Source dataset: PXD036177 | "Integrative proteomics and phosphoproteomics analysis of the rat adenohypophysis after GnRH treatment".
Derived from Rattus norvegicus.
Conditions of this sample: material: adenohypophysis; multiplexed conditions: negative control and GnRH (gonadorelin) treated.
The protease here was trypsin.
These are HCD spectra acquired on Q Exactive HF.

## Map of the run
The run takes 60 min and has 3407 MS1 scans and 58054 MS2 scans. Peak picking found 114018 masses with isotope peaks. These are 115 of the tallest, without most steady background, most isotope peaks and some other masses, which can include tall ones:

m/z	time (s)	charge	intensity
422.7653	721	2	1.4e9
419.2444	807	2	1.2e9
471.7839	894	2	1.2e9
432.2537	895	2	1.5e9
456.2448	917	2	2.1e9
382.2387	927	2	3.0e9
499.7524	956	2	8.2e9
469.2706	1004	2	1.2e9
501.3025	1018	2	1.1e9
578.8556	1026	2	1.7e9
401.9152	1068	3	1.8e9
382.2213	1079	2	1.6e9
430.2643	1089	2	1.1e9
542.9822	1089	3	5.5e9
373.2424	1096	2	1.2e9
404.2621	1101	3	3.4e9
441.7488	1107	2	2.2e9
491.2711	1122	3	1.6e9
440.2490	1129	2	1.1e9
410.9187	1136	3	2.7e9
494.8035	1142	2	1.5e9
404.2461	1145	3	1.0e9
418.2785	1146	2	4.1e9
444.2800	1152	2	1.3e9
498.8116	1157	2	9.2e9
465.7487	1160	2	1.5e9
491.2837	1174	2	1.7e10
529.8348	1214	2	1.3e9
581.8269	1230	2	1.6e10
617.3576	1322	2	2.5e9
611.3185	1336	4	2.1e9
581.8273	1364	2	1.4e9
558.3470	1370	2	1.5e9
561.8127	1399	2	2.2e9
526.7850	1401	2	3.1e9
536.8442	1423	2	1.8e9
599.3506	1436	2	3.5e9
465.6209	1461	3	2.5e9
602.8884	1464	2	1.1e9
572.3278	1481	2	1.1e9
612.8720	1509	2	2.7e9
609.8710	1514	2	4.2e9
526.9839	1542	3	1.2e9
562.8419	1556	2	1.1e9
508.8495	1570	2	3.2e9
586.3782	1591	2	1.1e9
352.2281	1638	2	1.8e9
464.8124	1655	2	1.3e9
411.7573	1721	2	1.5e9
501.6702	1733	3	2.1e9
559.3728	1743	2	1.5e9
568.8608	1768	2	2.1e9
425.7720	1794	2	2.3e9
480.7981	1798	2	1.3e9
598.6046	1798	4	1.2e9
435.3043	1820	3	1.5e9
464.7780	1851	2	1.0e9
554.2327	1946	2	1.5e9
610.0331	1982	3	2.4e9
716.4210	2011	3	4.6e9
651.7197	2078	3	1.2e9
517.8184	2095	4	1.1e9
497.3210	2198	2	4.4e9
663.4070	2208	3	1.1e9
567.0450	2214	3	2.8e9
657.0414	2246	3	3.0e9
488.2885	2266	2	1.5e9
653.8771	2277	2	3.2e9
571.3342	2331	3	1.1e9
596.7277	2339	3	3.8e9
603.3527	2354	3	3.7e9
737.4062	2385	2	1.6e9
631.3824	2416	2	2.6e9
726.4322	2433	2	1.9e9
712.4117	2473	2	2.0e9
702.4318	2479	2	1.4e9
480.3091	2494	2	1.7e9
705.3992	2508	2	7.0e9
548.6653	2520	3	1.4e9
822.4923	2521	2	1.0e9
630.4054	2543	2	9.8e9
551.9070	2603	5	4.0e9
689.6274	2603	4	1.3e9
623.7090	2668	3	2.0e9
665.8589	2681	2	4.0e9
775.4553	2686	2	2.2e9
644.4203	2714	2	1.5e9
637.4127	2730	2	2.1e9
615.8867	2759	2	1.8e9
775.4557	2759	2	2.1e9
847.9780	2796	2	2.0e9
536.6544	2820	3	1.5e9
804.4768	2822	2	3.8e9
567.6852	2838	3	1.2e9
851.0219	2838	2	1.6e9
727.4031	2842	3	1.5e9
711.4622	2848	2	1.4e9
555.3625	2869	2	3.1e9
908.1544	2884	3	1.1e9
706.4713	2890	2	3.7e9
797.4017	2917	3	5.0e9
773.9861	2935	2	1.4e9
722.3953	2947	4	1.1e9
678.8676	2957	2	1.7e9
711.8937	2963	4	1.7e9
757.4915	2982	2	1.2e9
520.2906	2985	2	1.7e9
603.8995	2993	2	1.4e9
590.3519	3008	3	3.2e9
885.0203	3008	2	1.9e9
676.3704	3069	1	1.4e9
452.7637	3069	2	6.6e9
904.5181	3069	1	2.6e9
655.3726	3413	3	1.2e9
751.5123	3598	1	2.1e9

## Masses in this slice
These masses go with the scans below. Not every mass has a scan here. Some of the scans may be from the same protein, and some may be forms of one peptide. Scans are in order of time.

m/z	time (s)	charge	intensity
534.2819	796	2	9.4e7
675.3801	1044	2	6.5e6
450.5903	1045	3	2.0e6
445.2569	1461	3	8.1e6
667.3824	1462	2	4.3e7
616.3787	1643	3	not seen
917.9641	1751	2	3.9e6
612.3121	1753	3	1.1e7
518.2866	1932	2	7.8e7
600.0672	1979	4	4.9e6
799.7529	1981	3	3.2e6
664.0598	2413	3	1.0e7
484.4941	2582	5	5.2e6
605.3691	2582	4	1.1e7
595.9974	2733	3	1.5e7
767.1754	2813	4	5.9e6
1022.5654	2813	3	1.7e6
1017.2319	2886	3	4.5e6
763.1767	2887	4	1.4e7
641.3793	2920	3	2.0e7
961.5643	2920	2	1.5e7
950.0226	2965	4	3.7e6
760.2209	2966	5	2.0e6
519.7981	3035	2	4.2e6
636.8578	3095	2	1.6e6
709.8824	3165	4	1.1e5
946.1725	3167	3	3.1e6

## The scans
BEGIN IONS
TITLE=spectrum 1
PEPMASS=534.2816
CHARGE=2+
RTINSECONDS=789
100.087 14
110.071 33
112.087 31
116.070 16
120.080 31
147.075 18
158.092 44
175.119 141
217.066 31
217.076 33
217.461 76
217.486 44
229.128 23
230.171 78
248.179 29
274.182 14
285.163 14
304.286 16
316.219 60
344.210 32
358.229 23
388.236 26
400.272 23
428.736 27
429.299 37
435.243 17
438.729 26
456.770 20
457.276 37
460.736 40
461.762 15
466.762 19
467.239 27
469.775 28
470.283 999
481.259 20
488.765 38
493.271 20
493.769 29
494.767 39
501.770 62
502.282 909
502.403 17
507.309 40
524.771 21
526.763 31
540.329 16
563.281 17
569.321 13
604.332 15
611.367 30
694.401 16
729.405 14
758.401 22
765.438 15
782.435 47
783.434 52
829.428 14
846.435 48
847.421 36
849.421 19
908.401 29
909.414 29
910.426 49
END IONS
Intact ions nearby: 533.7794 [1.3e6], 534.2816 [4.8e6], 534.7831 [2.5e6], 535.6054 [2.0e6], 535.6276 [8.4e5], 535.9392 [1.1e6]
Peptide call: [+229.1629]-NLM[+15.9949]AM[+15.9949]AR (good)
Source protein: Synaptic vesicle membrane protein VAT-1 homolog (Vat1, Q3MIE4)
Annotated peaks: 502.282 is parent-64^2 | 175.119 is y1 | 230.171 is intact tag | 316.219 is a1 | 158.092 is y1-17 | 429.299 is a2 | 344.210 is b1 | 112.087 is Imm-R-17 | 611.367 is b4-64 | 229.128 is y2-17 | 758.401 is b5-64 | 604.332 is b3

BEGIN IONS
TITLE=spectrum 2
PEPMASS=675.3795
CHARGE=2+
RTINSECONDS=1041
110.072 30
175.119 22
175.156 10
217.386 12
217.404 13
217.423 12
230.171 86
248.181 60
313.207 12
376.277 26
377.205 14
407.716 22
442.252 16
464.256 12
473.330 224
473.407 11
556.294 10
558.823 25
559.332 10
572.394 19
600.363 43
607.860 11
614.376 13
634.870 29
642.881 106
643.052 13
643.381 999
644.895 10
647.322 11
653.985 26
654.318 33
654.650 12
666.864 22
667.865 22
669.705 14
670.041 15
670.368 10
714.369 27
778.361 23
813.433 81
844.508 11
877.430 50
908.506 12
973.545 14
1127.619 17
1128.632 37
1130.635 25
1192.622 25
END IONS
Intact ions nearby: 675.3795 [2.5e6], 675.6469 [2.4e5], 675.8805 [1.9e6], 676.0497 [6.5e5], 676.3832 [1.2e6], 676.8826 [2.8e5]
Peptide call: [+229.1629]-M[+15.9949]ENSAVPK[+229.1629] (firm)
Source protein: Splicing factor 3b, subunit 2 (Predicted), isoform CRA_a (Sf3b2, A6HZ38)
Annotated peaks: 643.381 is parent-64^2 | 473.330 is y2 | 230.171 is intact tag | 813.433 is b6-64 | 877.430 is b6 | 376.277 is y1 | 778.361 is b5 | 666.864 is parent-17^2 | 572.394 is y3 | 442.252 is b2-64 | 973.545 is y7 | 377.205 is b1 | 844.508 is y6 | 556.294 is b3-64

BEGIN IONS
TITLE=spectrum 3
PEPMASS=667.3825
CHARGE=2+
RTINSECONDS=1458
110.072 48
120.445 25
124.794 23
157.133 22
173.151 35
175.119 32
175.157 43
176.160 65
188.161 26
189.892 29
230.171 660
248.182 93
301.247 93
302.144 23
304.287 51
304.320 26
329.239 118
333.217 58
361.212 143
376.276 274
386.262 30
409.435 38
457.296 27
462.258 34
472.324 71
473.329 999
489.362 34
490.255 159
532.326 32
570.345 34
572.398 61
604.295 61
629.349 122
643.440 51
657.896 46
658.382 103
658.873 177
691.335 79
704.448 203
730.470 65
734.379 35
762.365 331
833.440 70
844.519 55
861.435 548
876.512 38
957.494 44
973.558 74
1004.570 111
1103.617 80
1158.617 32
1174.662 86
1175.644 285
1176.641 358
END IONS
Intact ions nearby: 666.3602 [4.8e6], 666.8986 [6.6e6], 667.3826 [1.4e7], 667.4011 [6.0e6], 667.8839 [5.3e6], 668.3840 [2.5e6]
Relative to scan 2, the neutral mass is about 15.99 Da lighter. The peaks in common include that scan's y1, y2, y3, y6 and y7. Shifted by that mass: scan 2's b1 to 361.212, b5 to 762.365, b6 to 861.435.
Peptide call: [+229.1629]-MENSAVPK[+229.1629] (firm)
Source protein: Splicing factor 3b, subunit 2 (Predicted), isoform CRA_a (Sf3b2, A6HZ38)
Annotated peaks: 473.329 is y2 | 230.171 is intact tag | 861.435 is b6 | 762.365 is b5 | 376.276 is y1 | 658.873 is parent-17^2 | 490.255 is b2 | 361.212 is b1 | 658.382 is parent-18^2 | 691.335 is b4 | 973.558 is y7 | 833.440 is a6 | 730.470 is y5 | 572.398 is y3 | 604.295 is b3 | 333.217 is a1 | 844.519 is y6 | 643.440 is y4 | 462.258 is a2

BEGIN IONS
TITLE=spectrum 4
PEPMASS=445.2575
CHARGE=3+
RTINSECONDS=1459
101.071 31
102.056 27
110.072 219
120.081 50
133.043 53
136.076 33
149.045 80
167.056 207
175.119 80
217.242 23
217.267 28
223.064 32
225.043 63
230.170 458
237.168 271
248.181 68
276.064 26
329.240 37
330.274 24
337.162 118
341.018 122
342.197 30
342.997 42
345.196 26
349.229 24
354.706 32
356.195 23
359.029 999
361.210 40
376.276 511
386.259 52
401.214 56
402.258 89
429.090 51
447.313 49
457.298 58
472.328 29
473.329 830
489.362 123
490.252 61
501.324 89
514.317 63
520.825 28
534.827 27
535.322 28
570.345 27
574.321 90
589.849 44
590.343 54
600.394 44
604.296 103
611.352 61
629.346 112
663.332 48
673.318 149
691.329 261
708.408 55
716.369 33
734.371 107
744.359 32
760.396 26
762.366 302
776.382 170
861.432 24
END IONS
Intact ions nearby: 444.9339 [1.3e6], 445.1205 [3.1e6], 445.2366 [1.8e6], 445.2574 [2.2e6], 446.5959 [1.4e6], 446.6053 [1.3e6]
The same neutral mass as scan 3, at another charge and at about the same time. The peaks in common include scan 3's b1, b2, b3, b4, b5, b6, y1 and y2.
Peptide call: [+229.1629]-MENSAVPK[+229.1629] (firm)
Source protein: Splicing factor 3b, subunit 2 (Predicted), isoform CRA_a (Sf3b2, A6HZ38)
Annotated peaks: 473.329 is y2 | 376.276 is y1 | 230.170 is intact tag | 762.366 is b5 | 237.168 is y2^2 | 691.329 is b4 | 673.318 is b4-18 | 734.371 is a5 | 604.296 is b3 | 490.252 is b2 | 663.332 is a4 | 361.210 is b1 | 744.359 is b5-18 | 102.056 is Imm-E | 861.432 is b6

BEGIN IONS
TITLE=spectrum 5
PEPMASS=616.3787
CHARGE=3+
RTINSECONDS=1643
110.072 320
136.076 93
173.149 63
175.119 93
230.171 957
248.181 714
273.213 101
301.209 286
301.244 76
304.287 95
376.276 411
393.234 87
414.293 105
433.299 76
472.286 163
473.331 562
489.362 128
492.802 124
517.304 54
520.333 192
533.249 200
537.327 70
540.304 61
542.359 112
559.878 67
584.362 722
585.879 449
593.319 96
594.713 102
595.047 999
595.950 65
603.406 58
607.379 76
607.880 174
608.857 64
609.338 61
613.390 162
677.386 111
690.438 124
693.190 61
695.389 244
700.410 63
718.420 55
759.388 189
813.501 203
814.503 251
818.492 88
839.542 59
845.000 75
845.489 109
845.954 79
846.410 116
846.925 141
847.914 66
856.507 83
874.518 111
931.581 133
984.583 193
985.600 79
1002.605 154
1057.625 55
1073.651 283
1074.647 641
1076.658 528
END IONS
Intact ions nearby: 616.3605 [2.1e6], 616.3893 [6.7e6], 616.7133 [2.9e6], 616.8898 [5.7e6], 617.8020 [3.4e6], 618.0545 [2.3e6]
Peptide call: [+229.1629]-GYHLLK[+229.1629]PM[+15.9949]GK[+229.1629] (good)
Source protein: Synaptic vesicle membrane protein VAT-1 homolog (Vat1, Q3MIE4)
Annotated peaks: 595.047 is parent-64^3 | 230.171 is intact tag | 585.879 is b6^2 | 376.276 is y1 | 110.072 is Imm-H | 613.390 is y4-64 | 677.386 is y4 | 136.076 is Imm-Y | 433.299 is y2 | 700.410 is b4

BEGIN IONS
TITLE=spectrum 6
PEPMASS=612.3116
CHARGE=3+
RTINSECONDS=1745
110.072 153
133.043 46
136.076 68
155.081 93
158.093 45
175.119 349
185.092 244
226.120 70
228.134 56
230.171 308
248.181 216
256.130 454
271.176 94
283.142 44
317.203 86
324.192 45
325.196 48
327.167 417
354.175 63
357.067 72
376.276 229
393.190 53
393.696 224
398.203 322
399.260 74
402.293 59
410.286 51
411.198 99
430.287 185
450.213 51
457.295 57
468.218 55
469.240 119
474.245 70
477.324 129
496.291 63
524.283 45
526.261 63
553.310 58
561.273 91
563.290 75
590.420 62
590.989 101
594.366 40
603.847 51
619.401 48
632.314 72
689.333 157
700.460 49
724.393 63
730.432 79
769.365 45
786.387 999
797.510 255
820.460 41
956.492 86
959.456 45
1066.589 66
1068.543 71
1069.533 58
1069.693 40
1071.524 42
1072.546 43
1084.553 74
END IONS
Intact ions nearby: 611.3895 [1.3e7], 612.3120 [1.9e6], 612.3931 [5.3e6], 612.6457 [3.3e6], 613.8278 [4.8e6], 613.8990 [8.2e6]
Peptide call: [+42.0106]-AAAAAAGPGAGAGIPGASGGGGAR (firm)
Source protein: Solute carrier family 35 member E1 (Slc35e1, P0C6B1)
Annotated peaks: 786.387 is y10 | 256.130 is b3 | 327.167 is b4 | 175.119 is y1 | 398.203 is b5 | 185.092 is b2 | 393.696 is y10^2 | 689.333 is y9 | 469.240 is b6 | 411.198 is internal PGAGAG | 155.081 is internal GP | 561.273 is y7 | 956.492 is y12 | 1084.553 is y14 | 632.314 is y8 | 474.245 is y6 | 226.120 is internal AGP | 526.261 is b7 | 354.175 is internal PGAGA | 228.134 is a3 | 769.365 is y10-17 | 158.093 is y1-17 | 283.142 is internal AGPG

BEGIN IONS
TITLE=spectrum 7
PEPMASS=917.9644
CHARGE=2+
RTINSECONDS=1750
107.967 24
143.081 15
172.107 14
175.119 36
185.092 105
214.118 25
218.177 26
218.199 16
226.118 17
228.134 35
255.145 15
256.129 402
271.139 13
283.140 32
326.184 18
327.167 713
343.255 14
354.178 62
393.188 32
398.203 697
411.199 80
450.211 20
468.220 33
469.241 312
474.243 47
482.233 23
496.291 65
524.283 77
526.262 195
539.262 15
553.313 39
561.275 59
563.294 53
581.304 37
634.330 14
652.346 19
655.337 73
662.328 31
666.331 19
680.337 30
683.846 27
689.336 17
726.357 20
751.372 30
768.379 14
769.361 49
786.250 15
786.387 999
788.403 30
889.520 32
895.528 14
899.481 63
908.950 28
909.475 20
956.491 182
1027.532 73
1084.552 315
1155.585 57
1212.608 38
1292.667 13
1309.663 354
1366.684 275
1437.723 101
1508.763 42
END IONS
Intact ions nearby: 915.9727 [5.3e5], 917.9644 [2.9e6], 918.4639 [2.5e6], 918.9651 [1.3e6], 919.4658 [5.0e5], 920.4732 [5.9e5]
Same neutral mass as scan 6, in a different charge state and at about the same time. The peaks in common include scan 6's b7, y1, y6, y7, y9, y10, y12 and y14.
Peptide call: [+42.0106]-AAAAAAGPGAGAGIPGASGGGGAR (firm)
Source protein: Solute carrier family 35 member E1 (Slc35e1, P0C6B1)
Annotated peaks: 786.387 is y10 | 327.167 is b4 | 398.203 is b5 | 256.129 is b3 | 1309.663 is y17 | 1084.552 is y14 | 469.241 is b6 | 1366.684 is y18 | 526.262 is b7 | 956.491 is y12 | 185.092 is b2 | 1437.723 is y19 | 411.199 is internal PGAGAG | 655.337 is y17^2 | 1027.532 is y13 | 354.178 is internal PGAGA | 561.275 is y7 | 1155.585 is y15 | 769.361 is y10-17 | 474.243 is y6 | 1508.763 is y20 | 1212.608 is y16 | 175.119 is y1 | 228.134 is a3 | 283.140 is internal AGPG | 662.328 is b9-18 | 751.372 is b10 | 680.337 is b9 | 908.950 is parent-18^2 | 683.846 is y18^2 | 214.118 is internal AAA | 652.346 is a9 | 689.336 is y9 | 226.118 is internal AGP | 143.081 is internal AA | 768.379 is y10-18 | 271.139 is internal AAAG

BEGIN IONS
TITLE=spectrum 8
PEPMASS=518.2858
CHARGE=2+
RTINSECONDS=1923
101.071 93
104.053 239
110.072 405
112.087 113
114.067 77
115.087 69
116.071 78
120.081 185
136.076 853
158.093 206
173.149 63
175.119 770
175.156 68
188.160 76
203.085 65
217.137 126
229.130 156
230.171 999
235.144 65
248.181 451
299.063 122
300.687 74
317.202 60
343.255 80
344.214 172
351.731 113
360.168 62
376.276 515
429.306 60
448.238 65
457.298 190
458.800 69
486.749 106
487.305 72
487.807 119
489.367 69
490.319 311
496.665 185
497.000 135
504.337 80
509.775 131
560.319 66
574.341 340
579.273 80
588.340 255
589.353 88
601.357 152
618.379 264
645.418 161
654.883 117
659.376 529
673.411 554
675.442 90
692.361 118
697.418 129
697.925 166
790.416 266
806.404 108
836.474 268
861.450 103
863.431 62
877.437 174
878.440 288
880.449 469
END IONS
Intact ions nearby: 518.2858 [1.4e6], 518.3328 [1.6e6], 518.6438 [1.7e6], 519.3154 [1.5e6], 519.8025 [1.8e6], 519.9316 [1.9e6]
Peptide call: [+229.1629]-NLMAMAR (firm)
Source protein: Synaptic vesicle membrane protein VAT-1 homolog (Vat1, Q3MIE4)
Annotated peaks: 230.171 is intact tag | 175.119 is y1 | 659.376 is b4 | 790.416 is b5 | 588.340 is b3 | 104.053 is Imm-M | 158.093 is y1-17 | 457.298 is b2 | 344.214 is b1 | 229.130 is y2-17 | 509.775 is parent-17^2 | 692.361 is y6 | 112.087 is Imm-R-17 | 861.450 is b6 | 579.273 is y5 | 448.238 is y4 | 360.168 is y3-17 | 429.306 is a2
Probably co-isolated: [+229.1629]-SISGVYVQNK[+229.1629] (3+, m/z 518.31): 376.276 is y1 | 490.319 is y2 | 574.341 is b4 | 618.379 is y3 | 673.411 is b5 | 836.474 is b6

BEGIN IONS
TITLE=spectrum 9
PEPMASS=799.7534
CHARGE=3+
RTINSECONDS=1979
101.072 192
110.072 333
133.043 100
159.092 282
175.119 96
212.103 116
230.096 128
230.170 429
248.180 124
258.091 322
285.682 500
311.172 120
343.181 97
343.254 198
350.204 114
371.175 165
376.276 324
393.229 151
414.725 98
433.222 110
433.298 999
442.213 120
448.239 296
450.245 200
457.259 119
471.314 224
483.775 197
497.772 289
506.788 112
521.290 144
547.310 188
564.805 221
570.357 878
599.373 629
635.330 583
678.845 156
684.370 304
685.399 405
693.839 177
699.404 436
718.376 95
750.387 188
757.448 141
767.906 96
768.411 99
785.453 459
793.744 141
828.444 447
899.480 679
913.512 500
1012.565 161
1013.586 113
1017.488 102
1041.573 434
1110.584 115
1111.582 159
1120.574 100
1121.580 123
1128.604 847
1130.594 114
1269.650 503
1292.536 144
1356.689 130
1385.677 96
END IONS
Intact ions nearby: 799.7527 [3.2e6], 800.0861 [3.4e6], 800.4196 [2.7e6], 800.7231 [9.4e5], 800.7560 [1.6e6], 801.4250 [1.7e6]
Peptide call: [+229.1629]-IQQWQQSPC[+57.0215]IAEEHGK[+229.1629] (firm)
Source protein: CXXC-type zinc finger protein 1 (Cxxc1, F7EKZ5)
Annotated peaks: 433.298 is y2 | 570.357 is y3 | 1128.604 is b7 | 899.480 is y6 | 599.373 is b3 | 635.330 is y9^2 | 1269.650 is y9 | 913.512 is b5 | 285.682 is y3^2 | 785.453 is b4 | 828.444 is y5 | 699.404 is y4 | 1041.573 is b6 | 230.170 is intact tag | 110.072 is Imm-H | 376.276 is y1 | 258.091 is internal PC[+57.0215] | 159.092 is Imm-W | 471.314 is b2 | 450.245 is y6^2 | 343.254 is b1 | 101.072 is Imm-Q | 371.175 is internal PC[+57.0215]I | 1012.565 is y7 | 1111.582 is b7-17 | 678.845 is y10^2 | 793.744 is parent-18^3 | 1356.689 is y10 | 230.096 is internal PC[+57.0215]-28 | 442.213 is internal PC[+57.0215]IA | 1110.584 is b7-18 | 350.204 is y4^2 | 506.788 is y7^2 | 133.043 is Imm-C(cam) | 414.725 is y5^2 | 1385.677 is b9

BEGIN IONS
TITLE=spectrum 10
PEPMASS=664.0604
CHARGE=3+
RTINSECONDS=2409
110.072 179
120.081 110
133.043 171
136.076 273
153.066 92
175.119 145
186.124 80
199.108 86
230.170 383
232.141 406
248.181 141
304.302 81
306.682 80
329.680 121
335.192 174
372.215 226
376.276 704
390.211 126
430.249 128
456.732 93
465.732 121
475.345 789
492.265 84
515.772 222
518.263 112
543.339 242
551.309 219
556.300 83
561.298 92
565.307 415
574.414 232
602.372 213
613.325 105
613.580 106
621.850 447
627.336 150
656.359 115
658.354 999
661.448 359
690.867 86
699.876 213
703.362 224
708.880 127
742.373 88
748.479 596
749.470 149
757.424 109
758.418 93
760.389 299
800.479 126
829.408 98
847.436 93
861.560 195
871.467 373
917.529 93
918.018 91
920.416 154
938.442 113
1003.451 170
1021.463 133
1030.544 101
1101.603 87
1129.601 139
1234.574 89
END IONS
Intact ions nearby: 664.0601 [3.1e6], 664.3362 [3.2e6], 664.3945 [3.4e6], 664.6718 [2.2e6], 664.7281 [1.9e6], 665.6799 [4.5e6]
Peptide call: [+229.1629]-IREDEGTVLSSVVK[+229.1629] (firm)
Source protein: CXXC-type zinc finger protein 1 (Cxxc1, F7EKZ5)
Annotated peaks: 475.345 is y2 | 376.276 is y1 | 748.479 is y5 | 621.850 is b9^2 | 565.307 is b8^2 | 230.170 is intact tag | 661.448 is y4 | 574.414 is y3 | 372.215 is b4^2 | 515.772 is b7^2 | 699.876 is b11-18^2 | 861.560 is y6 | 1129.601 is b8 | 708.880 is b11^2 | 656.359 is b10-18^2 | 1030.544 is b7 | 758.418 is b12^2 | 456.732 is b6-17^2 | 556.300 is b8-18^2
Probably co-isolated: [+229.1629]-EALC[+57.0215]GC[+57.0215]TVNVPTLDGR (3+, m/z 664.34): 175.119 is y1 | 232.141 is y2 | 430.249 is b2 | 543.339 is b3 | 561.298 is y5 | 658.354 is y6 | 703.362 is b4 | 757.424 is y7 | 760.389 is b5 | 871.467 is y8 | 920.416 is b6 | 1021.463 is b7 | 1234.574 is b9

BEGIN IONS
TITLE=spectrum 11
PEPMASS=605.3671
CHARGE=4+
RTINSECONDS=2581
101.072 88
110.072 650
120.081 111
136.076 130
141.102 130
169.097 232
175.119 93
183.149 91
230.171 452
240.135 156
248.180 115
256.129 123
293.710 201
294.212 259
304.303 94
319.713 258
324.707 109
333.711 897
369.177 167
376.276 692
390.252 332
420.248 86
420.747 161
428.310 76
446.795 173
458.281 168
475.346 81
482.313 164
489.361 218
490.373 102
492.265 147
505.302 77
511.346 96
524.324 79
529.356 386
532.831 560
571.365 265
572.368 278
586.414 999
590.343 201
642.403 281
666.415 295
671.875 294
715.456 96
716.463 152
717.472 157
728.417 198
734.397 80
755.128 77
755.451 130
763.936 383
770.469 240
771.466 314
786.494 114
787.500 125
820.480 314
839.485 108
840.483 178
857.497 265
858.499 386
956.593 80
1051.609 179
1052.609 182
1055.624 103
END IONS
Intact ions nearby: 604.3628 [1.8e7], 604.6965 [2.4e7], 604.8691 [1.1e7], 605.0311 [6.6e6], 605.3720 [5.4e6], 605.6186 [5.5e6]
Peptide call: [+229.1629]-VVTHLLALYN[+0.9840]QGHIK[+229.1629]PR (good)
Source protein: Synaptic vesicle membrane protein VAT-1 homolog (Vat1, Q3MIE4)
Annotated peaks: 333.711 is b4^2 | 110.072 is Imm-H | 532.831 is y7^2 | 230.171 is intact tag | 529.356 is b3 | 763.936 is y11^2 | 390.252 is b5^2 | 820.480 is y12^2 | 666.415 is b4 | 671.875 is y9^2 | 590.343 is y8^2 | 728.417 is y10^2 | 446.795 is b6^2 | 482.313 is b7^2 | 136.076 is Imm-Y | 324.707 is b4-18^2 | 511.346 is b3-18 | 175.119 is y1 | 101.072 is Imm-Q | 428.310 is b2

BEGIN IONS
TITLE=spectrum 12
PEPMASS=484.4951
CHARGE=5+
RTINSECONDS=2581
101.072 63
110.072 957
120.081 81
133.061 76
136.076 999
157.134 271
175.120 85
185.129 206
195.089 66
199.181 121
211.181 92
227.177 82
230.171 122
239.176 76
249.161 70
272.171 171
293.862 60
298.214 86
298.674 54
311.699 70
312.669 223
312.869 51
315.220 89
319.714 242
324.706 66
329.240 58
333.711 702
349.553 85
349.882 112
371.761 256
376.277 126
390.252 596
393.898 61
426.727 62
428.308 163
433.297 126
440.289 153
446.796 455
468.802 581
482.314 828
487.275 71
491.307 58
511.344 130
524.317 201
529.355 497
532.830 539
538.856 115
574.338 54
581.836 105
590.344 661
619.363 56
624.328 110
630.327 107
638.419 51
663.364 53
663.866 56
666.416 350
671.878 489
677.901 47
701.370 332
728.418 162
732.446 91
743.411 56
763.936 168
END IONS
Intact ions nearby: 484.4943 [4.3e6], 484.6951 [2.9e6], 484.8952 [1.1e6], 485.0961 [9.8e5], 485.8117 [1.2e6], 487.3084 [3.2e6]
Same neutral mass as scan 11, at another charge and at about the same time. The peaks in common include that scan's b6^2, b7^2, y1, y7^2, y8^2, y9^2, y10^2 and y11^2.
Peptide call: [+229.1629]-VVTHLLALYN[+0.9840]QGHIK[+229.1629]PR (firm)
Source protein: Synaptic vesicle membrane protein VAT-1 homolog (Vat1, Q3MIE4)
Annotated peaks: 136.076 is Imm-Y | 110.072 is Imm-H | 482.314 is b7^2 | 333.711 is b4^2 | 590.344 is y8^2 | 390.252 is b5^2 | 468.802 is y6^2 | 532.830 is y7^2 | 529.355 is b3 | 671.878 is y9^2 | 446.796 is b6^2 | 666.416 is b4 | 157.134 is internal LA-28 | 371.761 is y4^2 | 185.129 is internal LA | 524.317 is y7-17^2 | 272.171 is y2 | 763.936 is y11^2 | 428.308 is b2 | 728.418 is y10^2 | 440.289 is y5^2 | 511.344 is b3-18 | 230.171 is intact tag | 199.181 is internal LL-28 | 538.856 is b8^2 | 581.836 is y8-17^2 | 315.220 is y3^2 | 298.214 is internal LLA | 175.120 is y1 | 227.177 is internal LL | 195.089 is internal GH | 324.706 is b4-18^2 | 101.072 is Imm-Q | 393.898 is y8^3 | 293.862 is y5^3 | 329.240 is b1 | 663.866 is y9-17^2 M+1 | 663.364 is y9-17^2 | 638.419 is a4 | 312.869 is y6^3 | 677.901 is b10^2

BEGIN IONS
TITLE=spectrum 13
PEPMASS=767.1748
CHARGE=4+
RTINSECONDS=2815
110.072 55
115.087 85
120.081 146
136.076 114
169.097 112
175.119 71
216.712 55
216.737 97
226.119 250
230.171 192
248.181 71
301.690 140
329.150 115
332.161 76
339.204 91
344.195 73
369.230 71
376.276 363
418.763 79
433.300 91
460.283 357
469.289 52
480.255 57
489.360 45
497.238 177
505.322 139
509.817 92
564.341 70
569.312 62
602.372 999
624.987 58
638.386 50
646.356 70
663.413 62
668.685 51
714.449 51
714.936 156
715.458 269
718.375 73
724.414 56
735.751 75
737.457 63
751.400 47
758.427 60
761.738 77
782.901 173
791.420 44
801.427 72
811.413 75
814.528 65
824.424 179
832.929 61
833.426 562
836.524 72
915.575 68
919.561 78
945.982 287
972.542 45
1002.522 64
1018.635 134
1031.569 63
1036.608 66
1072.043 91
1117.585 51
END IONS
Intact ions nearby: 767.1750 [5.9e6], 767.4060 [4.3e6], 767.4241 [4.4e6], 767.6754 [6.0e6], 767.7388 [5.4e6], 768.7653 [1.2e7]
Peptide call: [+229.1629]-K[+229.1629]IEEAM[+15.9949]DGSETPQLFTVLPEK[+229.1629] (firm)
Source protein: Splicing factor 3b, subunit 2 (Predicted), isoform CRA_a (Sf3b2, A6HZ38)
Annotated peaks: 602.372 is y3 | 833.426 is b11^2 | 376.276 is y1 | 945.982 is b13^2 | 715.458 is y4 | 226.119 is internal PQ | 230.171 is intact tag | 824.424 is b11-18^2 | 782.901 is b10^2 | 120.081 is Imm-F | 301.690 is y3^2 | 505.322 is y2 | 339.204 is internal PQL | 718.375 is b9^2 | 646.356 is b7^2 | 915.575 is y6 | 814.528 is y5 | 1002.522 is b14^2 | 1117.585 is b16-18^2

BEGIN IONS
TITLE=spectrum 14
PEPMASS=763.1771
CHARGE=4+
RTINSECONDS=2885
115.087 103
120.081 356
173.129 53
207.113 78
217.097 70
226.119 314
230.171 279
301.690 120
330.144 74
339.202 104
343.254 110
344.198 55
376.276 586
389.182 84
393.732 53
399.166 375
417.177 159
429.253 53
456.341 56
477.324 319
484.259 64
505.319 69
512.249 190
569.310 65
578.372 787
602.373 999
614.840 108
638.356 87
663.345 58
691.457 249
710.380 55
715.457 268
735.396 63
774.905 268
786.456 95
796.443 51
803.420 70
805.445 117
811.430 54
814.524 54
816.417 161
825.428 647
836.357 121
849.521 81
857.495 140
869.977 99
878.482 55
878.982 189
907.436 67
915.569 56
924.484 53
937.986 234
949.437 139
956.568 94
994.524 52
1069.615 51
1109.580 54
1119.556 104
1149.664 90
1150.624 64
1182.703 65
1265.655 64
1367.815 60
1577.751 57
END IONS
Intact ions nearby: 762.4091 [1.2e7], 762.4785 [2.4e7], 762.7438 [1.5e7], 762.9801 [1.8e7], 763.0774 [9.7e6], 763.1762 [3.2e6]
Compared with scan 13, this peptide measures about 15.99 Da lighter. Shared peaks include scan 13's y1, y2, y3, y3^2, y4, y5 and y6. Shifted by that mass, divided by the ion's charge: that scan's b7^2 to 638.356, b9^2 to 710.380, b10^2 to 774.905, b11^2 to 825.428, b13^2 to 937.986.
Peptide call: [+229.1629]-K[+229.1629]IEEAMDGSETPQLFTVLPEK[+229.1629] (firm)
Source protein: Splicing factor 3b, subunit 2 (Predicted), isoform CRA_a (Sf3b2, A6HZ38)
Annotated peaks: 602.373 is y3 | 825.428 is b11^2 | 376.276 is y1 | 120.081 is Imm-F | 226.119 is internal PQ | 230.171 is intact tag | 715.457 is y4 | 774.905 is b10^2 | 937.986 is b13^2 | 878.982 is y14-18^2 | 816.417 is b11-18^2 | 301.690 is y3^2 | 339.202 is internal PQL | 638.356 is b7^2 | 505.319 is y2 | 915.569 is y6 | 710.380 is b9^2 | 814.524 is y5 | 1109.580 is b16-18^2 | 994.524 is b14^2

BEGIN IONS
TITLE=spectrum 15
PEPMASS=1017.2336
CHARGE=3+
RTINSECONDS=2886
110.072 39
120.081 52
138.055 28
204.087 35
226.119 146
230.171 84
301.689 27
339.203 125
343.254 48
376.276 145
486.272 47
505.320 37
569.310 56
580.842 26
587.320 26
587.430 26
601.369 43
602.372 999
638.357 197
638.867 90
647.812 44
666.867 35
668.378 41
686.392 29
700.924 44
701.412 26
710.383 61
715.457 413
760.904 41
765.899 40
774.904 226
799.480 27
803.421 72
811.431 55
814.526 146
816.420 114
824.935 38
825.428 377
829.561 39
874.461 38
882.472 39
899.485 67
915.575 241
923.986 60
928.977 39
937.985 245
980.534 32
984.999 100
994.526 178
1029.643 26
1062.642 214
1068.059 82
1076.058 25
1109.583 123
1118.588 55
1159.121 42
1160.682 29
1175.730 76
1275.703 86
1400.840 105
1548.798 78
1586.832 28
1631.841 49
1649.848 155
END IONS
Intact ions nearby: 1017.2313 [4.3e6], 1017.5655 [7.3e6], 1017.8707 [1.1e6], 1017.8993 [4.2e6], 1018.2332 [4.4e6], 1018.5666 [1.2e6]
Same neutral mass as scan 14, at another charge and at about the same time. Recurring here: scan 14's b14^2, y1, y2, y3, y3^2, y4, y5 and y6.
Peptide call: [+229.1629]-K[+229.1629]IEEAMDGSETPQLFTVLPEK[+229.1629] (firm)
Source protein: Splicing factor 3b, subunit 2 (Predicted), isoform CRA_a (Sf3b2, A6HZ38)
Annotated peaks: 602.372 is y3 | 715.457 is y4 | 825.428 is b11^2 | 937.985 is b13^2 | 915.575 is y6 | 774.904 is b10^2 | 1062.642 is y7 | 638.357 is b7^2 | 994.526 is b14^2 | 1649.848 is b11 | 226.119 is internal PQ | 814.526 is y5 | 376.276 is y1 | 339.203 is internal PQL | 1109.583 is b16-18^2 | 816.420 is b11-18^2 | 1400.840 is y10 | 1275.703 is b7 | 230.171 is intact tag | 1068.059 is b15^2 | 1548.798 is b10 | 1175.730 is y8 | 710.383 is b9^2 | 1118.588 is b16^2 | 120.081 is Imm-F | 1631.841 is b11-18 | 486.272 is internal PQLF | 700.924 is y10^2 | 1159.121 is b17-18^2 | 765.899 is b10-18^2 | 829.561 is b3 | 928.977 is b13-18^2 | 505.320 is y2 | 666.867 is b8^2 | 1160.682 is b6 | 686.392 is internal PQLFTV | 301.689 is y3^2 | 1029.643 is b5 | 587.320 is internal PQLFT | 580.842 is b6^2 | 587.430 is b1

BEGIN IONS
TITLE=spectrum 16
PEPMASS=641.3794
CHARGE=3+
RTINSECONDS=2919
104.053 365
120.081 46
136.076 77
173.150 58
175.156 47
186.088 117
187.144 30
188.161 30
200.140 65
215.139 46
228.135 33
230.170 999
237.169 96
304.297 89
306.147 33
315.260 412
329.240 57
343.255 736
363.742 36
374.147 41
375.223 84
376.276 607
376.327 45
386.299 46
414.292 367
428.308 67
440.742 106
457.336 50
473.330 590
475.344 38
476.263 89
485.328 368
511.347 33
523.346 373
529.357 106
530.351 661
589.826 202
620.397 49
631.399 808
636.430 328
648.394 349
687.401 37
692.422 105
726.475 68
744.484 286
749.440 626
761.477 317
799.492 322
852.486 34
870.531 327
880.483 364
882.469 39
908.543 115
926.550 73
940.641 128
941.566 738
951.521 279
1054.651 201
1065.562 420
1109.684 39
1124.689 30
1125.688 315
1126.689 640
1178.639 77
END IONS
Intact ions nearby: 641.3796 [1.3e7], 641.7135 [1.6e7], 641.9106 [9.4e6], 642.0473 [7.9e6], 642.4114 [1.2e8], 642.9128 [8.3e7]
Peptide call: [+229.1629]-VVTYGMANLLTGPK[+229.1629] (firm)
Source protein: Synaptic vesicle membrane protein VAT-1 homolog (Vat1, Q3MIE4)
Annotated peaks: 230.170 is intact tag | 631.399 is y4 | 530.351 is y3 | 749.440 is b5 | 376.276 is y1 | 473.330 is y2 | 1065.562 is b8 | 104.053 is Imm-M | 880.483 is b6 | 744.484 is y5 | 951.521 is b7 | 529.357 is b3 | 692.422 is b4 | 237.169 is y2^2 | 1178.639 is b9 | 136.076 is Imm-Y | 726.475 is y5-18 | 428.308 is b2 | 329.240 is b1 | 374.147 is internal GMAN | 363.742 is y5-18^2 | 852.486 is a6 | 511.347 is b3-18

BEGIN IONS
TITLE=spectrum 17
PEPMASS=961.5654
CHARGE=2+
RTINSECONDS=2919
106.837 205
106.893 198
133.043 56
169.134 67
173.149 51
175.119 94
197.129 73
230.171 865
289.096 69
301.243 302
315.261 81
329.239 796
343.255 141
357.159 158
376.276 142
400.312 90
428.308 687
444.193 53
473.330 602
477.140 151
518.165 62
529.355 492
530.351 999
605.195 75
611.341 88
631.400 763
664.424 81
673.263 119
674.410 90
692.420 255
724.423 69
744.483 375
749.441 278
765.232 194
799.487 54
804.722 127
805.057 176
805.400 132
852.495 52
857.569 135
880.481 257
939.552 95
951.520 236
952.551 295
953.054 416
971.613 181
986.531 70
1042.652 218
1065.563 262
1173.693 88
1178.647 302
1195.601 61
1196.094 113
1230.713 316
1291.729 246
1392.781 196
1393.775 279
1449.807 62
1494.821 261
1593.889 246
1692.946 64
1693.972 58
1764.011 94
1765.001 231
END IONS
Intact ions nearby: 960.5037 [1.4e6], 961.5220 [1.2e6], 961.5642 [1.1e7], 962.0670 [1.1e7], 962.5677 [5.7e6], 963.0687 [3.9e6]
Same neutral mass as scan 16, in a different charge state and at about the same time. Shared peaks include scan 16's b7, b8, b9, y1, y2, y3, y4 and y5.
Peptide call: [+229.1629]-VVTYGMANLLTGPK[+229.1629] (firm)
Source protein: Synaptic vesicle membrane protein VAT-1 homolog (Vat1, Q3MIE4)
Annotated peaks: 530.351 is y3 | 230.171 is intact tag | 329.239 is b1 | 631.400 is y4 | 428.308 is b2 | 473.330 is y2 | 529.355 is b3 | 953.054 is parent-17^2 | 744.483 is y5 | 1230.713 is y10 | 301.243 is a1 | 1178.647 is b9 | 952.551 is parent-18^2 | 1393.775 is y11 | 749.441 is b5 | 1065.563 is b8 | 1494.821 is y12 | 880.481 is b6 | 692.420 is b4 | 1593.889 is y13 | 1291.729 is b10 | 951.520 is b7 | 1042.652 is y8 | 1392.781 is b11 | 971.613 is y7 | 376.276 is y1 | 857.569 is y6 | 400.312 is a2 | 674.410 is b4-18 | 1173.693 is y9 | 664.424 is a4 | 1449.807 is b12

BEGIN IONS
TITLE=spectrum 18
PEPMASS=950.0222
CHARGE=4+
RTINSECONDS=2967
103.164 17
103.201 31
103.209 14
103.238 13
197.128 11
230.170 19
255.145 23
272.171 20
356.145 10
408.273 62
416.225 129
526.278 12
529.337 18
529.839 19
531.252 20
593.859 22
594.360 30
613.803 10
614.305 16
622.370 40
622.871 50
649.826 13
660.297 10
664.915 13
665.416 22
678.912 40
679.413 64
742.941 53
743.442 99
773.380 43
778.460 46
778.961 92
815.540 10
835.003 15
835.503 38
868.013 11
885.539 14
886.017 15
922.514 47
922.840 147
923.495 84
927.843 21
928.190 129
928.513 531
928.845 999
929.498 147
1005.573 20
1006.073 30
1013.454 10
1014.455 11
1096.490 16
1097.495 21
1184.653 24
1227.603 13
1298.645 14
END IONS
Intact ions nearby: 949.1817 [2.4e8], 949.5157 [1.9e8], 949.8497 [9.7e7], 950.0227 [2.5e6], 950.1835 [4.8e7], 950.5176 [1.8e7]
Peptide call: [+229.1629]-K[+229.1629]GPAPELQGVEVALAPEELELDPM[+15.9949]AMTQK[+229.1629] isolated at M+2 (speculative) / [+229.1629]-K[+229.1629]GPAPELQGVEVALAPEELELDPMAM[+15.9949]TQK[+229.1629] isolated at M+2 (speculative)
Source protein: Splicing factor 3b, subunit 2 (Predicted), isoform CRA_a (Sf3b2, A6HZ38), if the peptide is right
Annotated peaks (first sequence): 230.170 is intact tag | 526.278 is y7^2 | 868.013 is b13^2

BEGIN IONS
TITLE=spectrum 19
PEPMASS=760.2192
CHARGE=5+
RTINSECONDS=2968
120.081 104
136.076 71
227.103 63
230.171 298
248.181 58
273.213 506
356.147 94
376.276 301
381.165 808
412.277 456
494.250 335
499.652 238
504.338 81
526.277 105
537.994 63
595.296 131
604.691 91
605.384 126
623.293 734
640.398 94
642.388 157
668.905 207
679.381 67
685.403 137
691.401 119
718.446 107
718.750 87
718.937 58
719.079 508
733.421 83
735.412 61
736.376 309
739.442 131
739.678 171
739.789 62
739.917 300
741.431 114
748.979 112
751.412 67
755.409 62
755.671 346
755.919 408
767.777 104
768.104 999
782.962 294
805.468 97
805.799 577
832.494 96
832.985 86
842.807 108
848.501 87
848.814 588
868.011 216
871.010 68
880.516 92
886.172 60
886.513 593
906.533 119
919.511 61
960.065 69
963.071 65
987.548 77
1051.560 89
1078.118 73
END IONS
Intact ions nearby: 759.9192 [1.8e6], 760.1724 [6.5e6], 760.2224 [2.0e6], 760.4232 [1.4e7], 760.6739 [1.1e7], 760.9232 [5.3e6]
Peptide call: [+229.1629]-K[+229.1629]GPAPELQGVEVALAPEELELDPMAM[+15.9949]TQK[+229.1629] isolated at M+2 (tentative) / [+229.1629]-K[+229.1629]GPAPELQGVEVALAPEELELDPM[+15.9949]AMTQK[+229.1629] isolated at M+2 (speculative)
Source protein: Splicing factor 3b, subunit 2 (Predicted), isoform CRA_a (Sf3b2, A6HZ38)
Annotated peaks (first sequence): 376.276 is y1 | 230.171 is intact tag | 782.962 is b11^2 | 868.011 is b13^2 | 668.905 is b9^2 | 605.384 is y3 | 718.446 is b10^2 | 526.277 is y7^2 | 832.494 is b12^2 | 640.398 is b8^2 | 1051.560 is y7 | 504.338 is y2 | 987.548 is y7-64 | 960.065 is b15^2

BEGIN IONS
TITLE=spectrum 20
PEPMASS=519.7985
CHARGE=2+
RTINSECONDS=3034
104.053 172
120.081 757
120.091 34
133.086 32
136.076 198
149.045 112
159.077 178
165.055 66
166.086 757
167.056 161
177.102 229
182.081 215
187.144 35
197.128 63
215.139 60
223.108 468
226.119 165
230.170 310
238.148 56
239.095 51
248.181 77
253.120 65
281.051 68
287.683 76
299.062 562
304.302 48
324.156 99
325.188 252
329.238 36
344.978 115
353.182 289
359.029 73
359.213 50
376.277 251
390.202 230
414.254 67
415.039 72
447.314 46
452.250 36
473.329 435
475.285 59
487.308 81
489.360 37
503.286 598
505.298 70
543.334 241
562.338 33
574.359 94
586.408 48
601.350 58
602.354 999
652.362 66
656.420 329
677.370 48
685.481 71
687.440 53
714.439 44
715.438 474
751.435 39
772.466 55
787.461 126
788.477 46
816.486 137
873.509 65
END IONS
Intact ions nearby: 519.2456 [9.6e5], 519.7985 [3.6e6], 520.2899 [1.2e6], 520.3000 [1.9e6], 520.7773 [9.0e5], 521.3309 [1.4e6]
Peptide call: [+229.1629]-C[+57.0215]LVLTGF (firm)
Source protein: Synaptic vesicle membrane protein VAT-1 homolog (Vat1, Q3MIE4)
Annotated peaks: 602.354 is b3 | 120.081 is Imm-F | 166.086 is y1 | 503.286 is b2 | 715.438 is b4 | 223.108 is y2 | 230.170 is intact tag | 390.202 is b1 | 159.077 is internal TG | 816.486 is b5 | 324.156 is y3 | 574.359 is a3 | 873.509 is b6 | 197.128 is internal LT-18 | 215.139 is internal LT | 687.440 is a4 | 187.144 is internal LT-28

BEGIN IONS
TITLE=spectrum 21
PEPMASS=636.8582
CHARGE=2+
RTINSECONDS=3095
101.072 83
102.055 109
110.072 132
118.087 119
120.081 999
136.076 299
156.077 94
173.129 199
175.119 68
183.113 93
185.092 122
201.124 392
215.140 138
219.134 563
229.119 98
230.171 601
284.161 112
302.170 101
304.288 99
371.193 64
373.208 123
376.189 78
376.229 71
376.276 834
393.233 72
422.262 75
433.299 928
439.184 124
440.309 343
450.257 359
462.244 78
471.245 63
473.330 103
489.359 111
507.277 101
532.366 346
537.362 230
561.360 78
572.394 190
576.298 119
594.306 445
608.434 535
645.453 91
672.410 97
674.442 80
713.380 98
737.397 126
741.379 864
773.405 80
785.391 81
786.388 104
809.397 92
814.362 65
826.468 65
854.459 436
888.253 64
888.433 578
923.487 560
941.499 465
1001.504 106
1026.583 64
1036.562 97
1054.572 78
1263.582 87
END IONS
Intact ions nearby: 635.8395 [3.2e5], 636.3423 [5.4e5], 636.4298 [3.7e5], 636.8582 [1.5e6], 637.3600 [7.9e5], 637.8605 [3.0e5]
Peptide call: [+229.1629]-YNSFISLTV (firm)
Source protein: cAMP-dependent protein kinase type I-beta regulatory subunit (Prkar1b, P81377)
Annotated peaks: 120.081 is Imm-F | 741.379 is b4 | 230.171 is intact tag | 219.134 is y2 | 923.487 is b6-18 | 941.499 is b6 | 594.306 is b3 | 854.459 is b5 | 201.124 is y2-18 | 136.076 is Imm-Y | 576.298 is b3-18 | 118.087 is y1 | 284.161 is internal SLT-18 | 302.170 is internal SLT | 507.277 is b2 | 713.380 is a4 | 1036.562 is b7-18 | 1054.572 is b7 | 393.233 is b1 | 826.468 is a5 | 1026.583 is a7

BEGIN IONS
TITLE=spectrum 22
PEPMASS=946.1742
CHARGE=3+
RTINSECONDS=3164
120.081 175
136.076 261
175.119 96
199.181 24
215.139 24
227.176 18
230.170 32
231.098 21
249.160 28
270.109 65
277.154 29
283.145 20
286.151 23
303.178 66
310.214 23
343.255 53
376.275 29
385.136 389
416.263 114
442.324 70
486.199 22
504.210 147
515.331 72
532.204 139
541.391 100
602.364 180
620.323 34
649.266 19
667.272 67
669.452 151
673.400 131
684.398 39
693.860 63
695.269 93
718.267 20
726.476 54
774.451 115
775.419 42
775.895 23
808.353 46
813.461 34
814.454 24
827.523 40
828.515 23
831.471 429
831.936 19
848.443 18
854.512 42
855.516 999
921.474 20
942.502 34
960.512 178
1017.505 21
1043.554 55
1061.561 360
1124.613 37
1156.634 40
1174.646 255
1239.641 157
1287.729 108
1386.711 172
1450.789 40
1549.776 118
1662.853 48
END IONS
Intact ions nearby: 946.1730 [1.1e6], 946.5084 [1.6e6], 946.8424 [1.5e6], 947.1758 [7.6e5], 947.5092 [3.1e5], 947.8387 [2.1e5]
Peptide call: [+229.1629]-IVVQGEPGDDFYIITEGTASVLQR (firm)
Source protein: cAMP-dependent protein kinase type I-beta regulatory subunit (Prkar1b, P81377)
Annotated peaks: 855.516 is b6 | 831.471 is y8 | 385.136 is internal PGDD | 1061.561 is y10 | 136.076 is Imm-Y | 1174.646 is y11 | 602.364 is y5 | 960.512 is y9 | 120.081 is Imm-F | 1386.711 is b11 | 1239.641 is b10 | 669.452 is b4 | 532.204 is internal PGDDF | 673.400 is y6 | 1549.776 is b12 | 774.451 is y7 | 416.263 is y3 | 1287.729 is y12 | 541.391 is b3 | 175.119 is y1 | 695.269 is internal PGDDFY | 515.331 is y4 | 442.324 is b2 | 303.178 is y2 | 270.109 is internal PGD | 1043.554 is y10-18 | 726.476 is b5 | 343.255 is b1 | 1662.853 is b13 | 1450.789 is y13 | 1156.634 is y11-18 | 827.523 is a6 | 1124.613 is b9 | 813.461 is y8-18 | 942.502 is y9-18 | 230.170 is intact tag | 277.154 is internal YI | 249.160 is internal YI-28 | 215.139 is internal IT | 199.181 is internal II-28 | 286.151 is y2-17 | 231.098 is internal TE | 848.443 is y15-17^2 | 227.176 is internal II

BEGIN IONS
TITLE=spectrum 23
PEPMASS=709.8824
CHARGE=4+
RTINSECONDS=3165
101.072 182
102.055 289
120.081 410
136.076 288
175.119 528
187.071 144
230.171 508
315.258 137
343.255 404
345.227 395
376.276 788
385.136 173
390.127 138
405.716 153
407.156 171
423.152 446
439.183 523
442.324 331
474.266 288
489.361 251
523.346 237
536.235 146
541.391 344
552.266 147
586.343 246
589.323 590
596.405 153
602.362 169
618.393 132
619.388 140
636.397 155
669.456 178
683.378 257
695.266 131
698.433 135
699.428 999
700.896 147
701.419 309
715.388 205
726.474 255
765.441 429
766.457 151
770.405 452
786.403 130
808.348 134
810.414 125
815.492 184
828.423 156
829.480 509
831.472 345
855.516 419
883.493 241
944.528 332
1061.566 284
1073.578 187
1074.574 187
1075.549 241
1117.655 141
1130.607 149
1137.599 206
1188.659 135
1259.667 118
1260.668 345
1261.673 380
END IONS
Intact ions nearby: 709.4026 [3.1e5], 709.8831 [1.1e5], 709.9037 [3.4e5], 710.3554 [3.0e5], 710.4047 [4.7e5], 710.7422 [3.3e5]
Same neutral mass as scan 22, at another charge and at about the same time. Recurring here: that scan's b3, b4, b5, b6, y1, y5, y8 and y10.
Peptide call: [+229.1629]-IVVQGEPGDDFYIITEGTASVLQR (good)
Source protein: cAMP-dependent protein kinase type I-beta regulatory subunit (Prkar1b, P81377)
Annotated peaks: 175.119 is y1 | 230.171 is intact tag | 855.516 is b6 | 120.081 is Imm-F | 343.255 is b1 | 831.472 is y8 | 541.391 is b3 | 442.324 is b2 | 102.055 is Imm-E | 136.076 is Imm-Y | 1061.566 is y10 | 726.474 is b5 | 101.072 is Imm-Q | 669.456 is b4 | 385.136 is internal PGDD | 602.362 is y5 | 315.258 is a1 | 695.266 is internal PGDDFY

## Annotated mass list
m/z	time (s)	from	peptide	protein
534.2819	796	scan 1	[+229.1629]-NLM[+15.9949]AM[+15.9949]AR	Vat1
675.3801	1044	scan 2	[+229.1629]-M[+15.9949]ENSAVPK[+229.1629]	Sf3b2
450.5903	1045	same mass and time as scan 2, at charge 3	[+229.1629]-M[+15.9949]ENSAVPK[+229.1629]	Sf3b2
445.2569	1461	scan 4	[+229.1629]-MENSAVPK[+229.1629]	Sf3b2
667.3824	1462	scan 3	[+229.1629]-MENSAVPK[+229.1629]	Sf3b2
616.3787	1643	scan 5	[+229.1629]-GYHLLK[+229.1629]PM[+15.9949]GK[+229.1629]	Vat1
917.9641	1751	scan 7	[+42.0106]-AAAAAAGPGAGAGIPGASGGGGAR	Slc35e1
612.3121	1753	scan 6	[+42.0106]-AAAAAAGPGAGAGIPGASGGGGAR	Slc35e1
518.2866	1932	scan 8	[+229.1629]-NLMAMAR	Vat1
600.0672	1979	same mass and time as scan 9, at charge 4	[+229.1629]-IQQWQQSPC[+57.0215]IAEEHGK[+229.1629]	Cxxc1
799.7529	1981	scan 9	[+229.1629]-IQQWQQSPC[+57.0215]IAEEHGK[+229.1629]	Cxxc1
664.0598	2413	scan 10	[+229.1629]-IREDEGTVLSSVVK[+229.1629]	Cxxc1
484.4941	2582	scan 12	[+229.1629]-VVTHLLALYN[+0.9840]QGHIK[+229.1629]PR	Vat1
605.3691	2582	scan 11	[+229.1629]-VVTHLLALYN[+0.9840]QGHIK[+229.1629]PR	Vat1
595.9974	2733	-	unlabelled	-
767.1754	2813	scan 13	[+229.1629]-K[+229.1629]IEEAM[+15.9949]DGSETPQLFTVLPEK[+229.1629]	Sf3b2
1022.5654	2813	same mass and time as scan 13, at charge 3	[+229.1629]-K[+229.1629]IEEAM[+15.9949]DGSETPQLFTVLPEK[+229.1629]	Sf3b2
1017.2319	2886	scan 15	[+229.1629]-K[+229.1629]IEEAMDGSETPQLFTVLPEK[+229.1629]	Sf3b2
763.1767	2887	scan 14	[+229.1629]-K[+229.1629]IEEAMDGSETPQLFTVLPEK[+229.1629]	Sf3b2
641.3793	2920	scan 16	[+229.1629]-VVTYGMANLLTGPK[+229.1629]	Vat1
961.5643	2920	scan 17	[+229.1629]-VVTYGMANLLTGPK[+229.1629]	Vat1
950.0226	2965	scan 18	[+229.1629]-K[+229.1629]GPAPELQGVEVALAPEELELDPM[+15.9949]AMTQK[+229.1629] isolated at M+2 (only a guess)	Sf3b2, if the peptide is right
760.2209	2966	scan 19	[+229.1629]-K[+229.1629]GPAPELQGVEVALAPEELELDPMAM[+15.9949]TQK[+229.1629] isolated at M+2 (site uncertain)	Sf3b2
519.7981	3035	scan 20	[+229.1629]-C[+57.0215]LVLTGF	Vat1
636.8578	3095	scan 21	[+229.1629]-YNSFISLTV	Prkar1b
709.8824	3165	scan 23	[+229.1629]-IVVQGEPGDDFYIITEGTASVLQR	Prkar1b
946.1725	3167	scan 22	[+229.1629]-IVVQGEPGDDFYIITEGTASVLQR	Prkar1b

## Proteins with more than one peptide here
- Scans 1, 5, 8, 11, 12, 16, 17 and 20: 5 peptides of Synaptic vesicle membrane protein VAT-1 homolog (Vat1, Q3MIE4). These scans cover residues 61-67, 283-306, 308-314 and 352-368 of its 404 residues.
- Scans 2, 3, 4, 13, 14, 15 and 19: 3 peptides of Splicing factor 3b, subunit 2 (Predicted), isoform CRA_a (Sf3b2, A6HZ38). These scans cover residues 396-403, 753-773 and 798-826 of its 878 residues. Scan 18 may belong here too.
- Scans 9 and 10: 2 peptides of CXXC-type zinc finger protein 1 (Cxxc1, F7EKZ5). These scans cover residues 259-272 and 420-435 of its 664 residues.
- Scans 21, 22 and 23: 2 peptides of cAMP-dependent protein kinase type I-beta regulatory subunit (Prkar1b, P81377). These scans cover residues 282-305 and 373-381 of its 381 residues.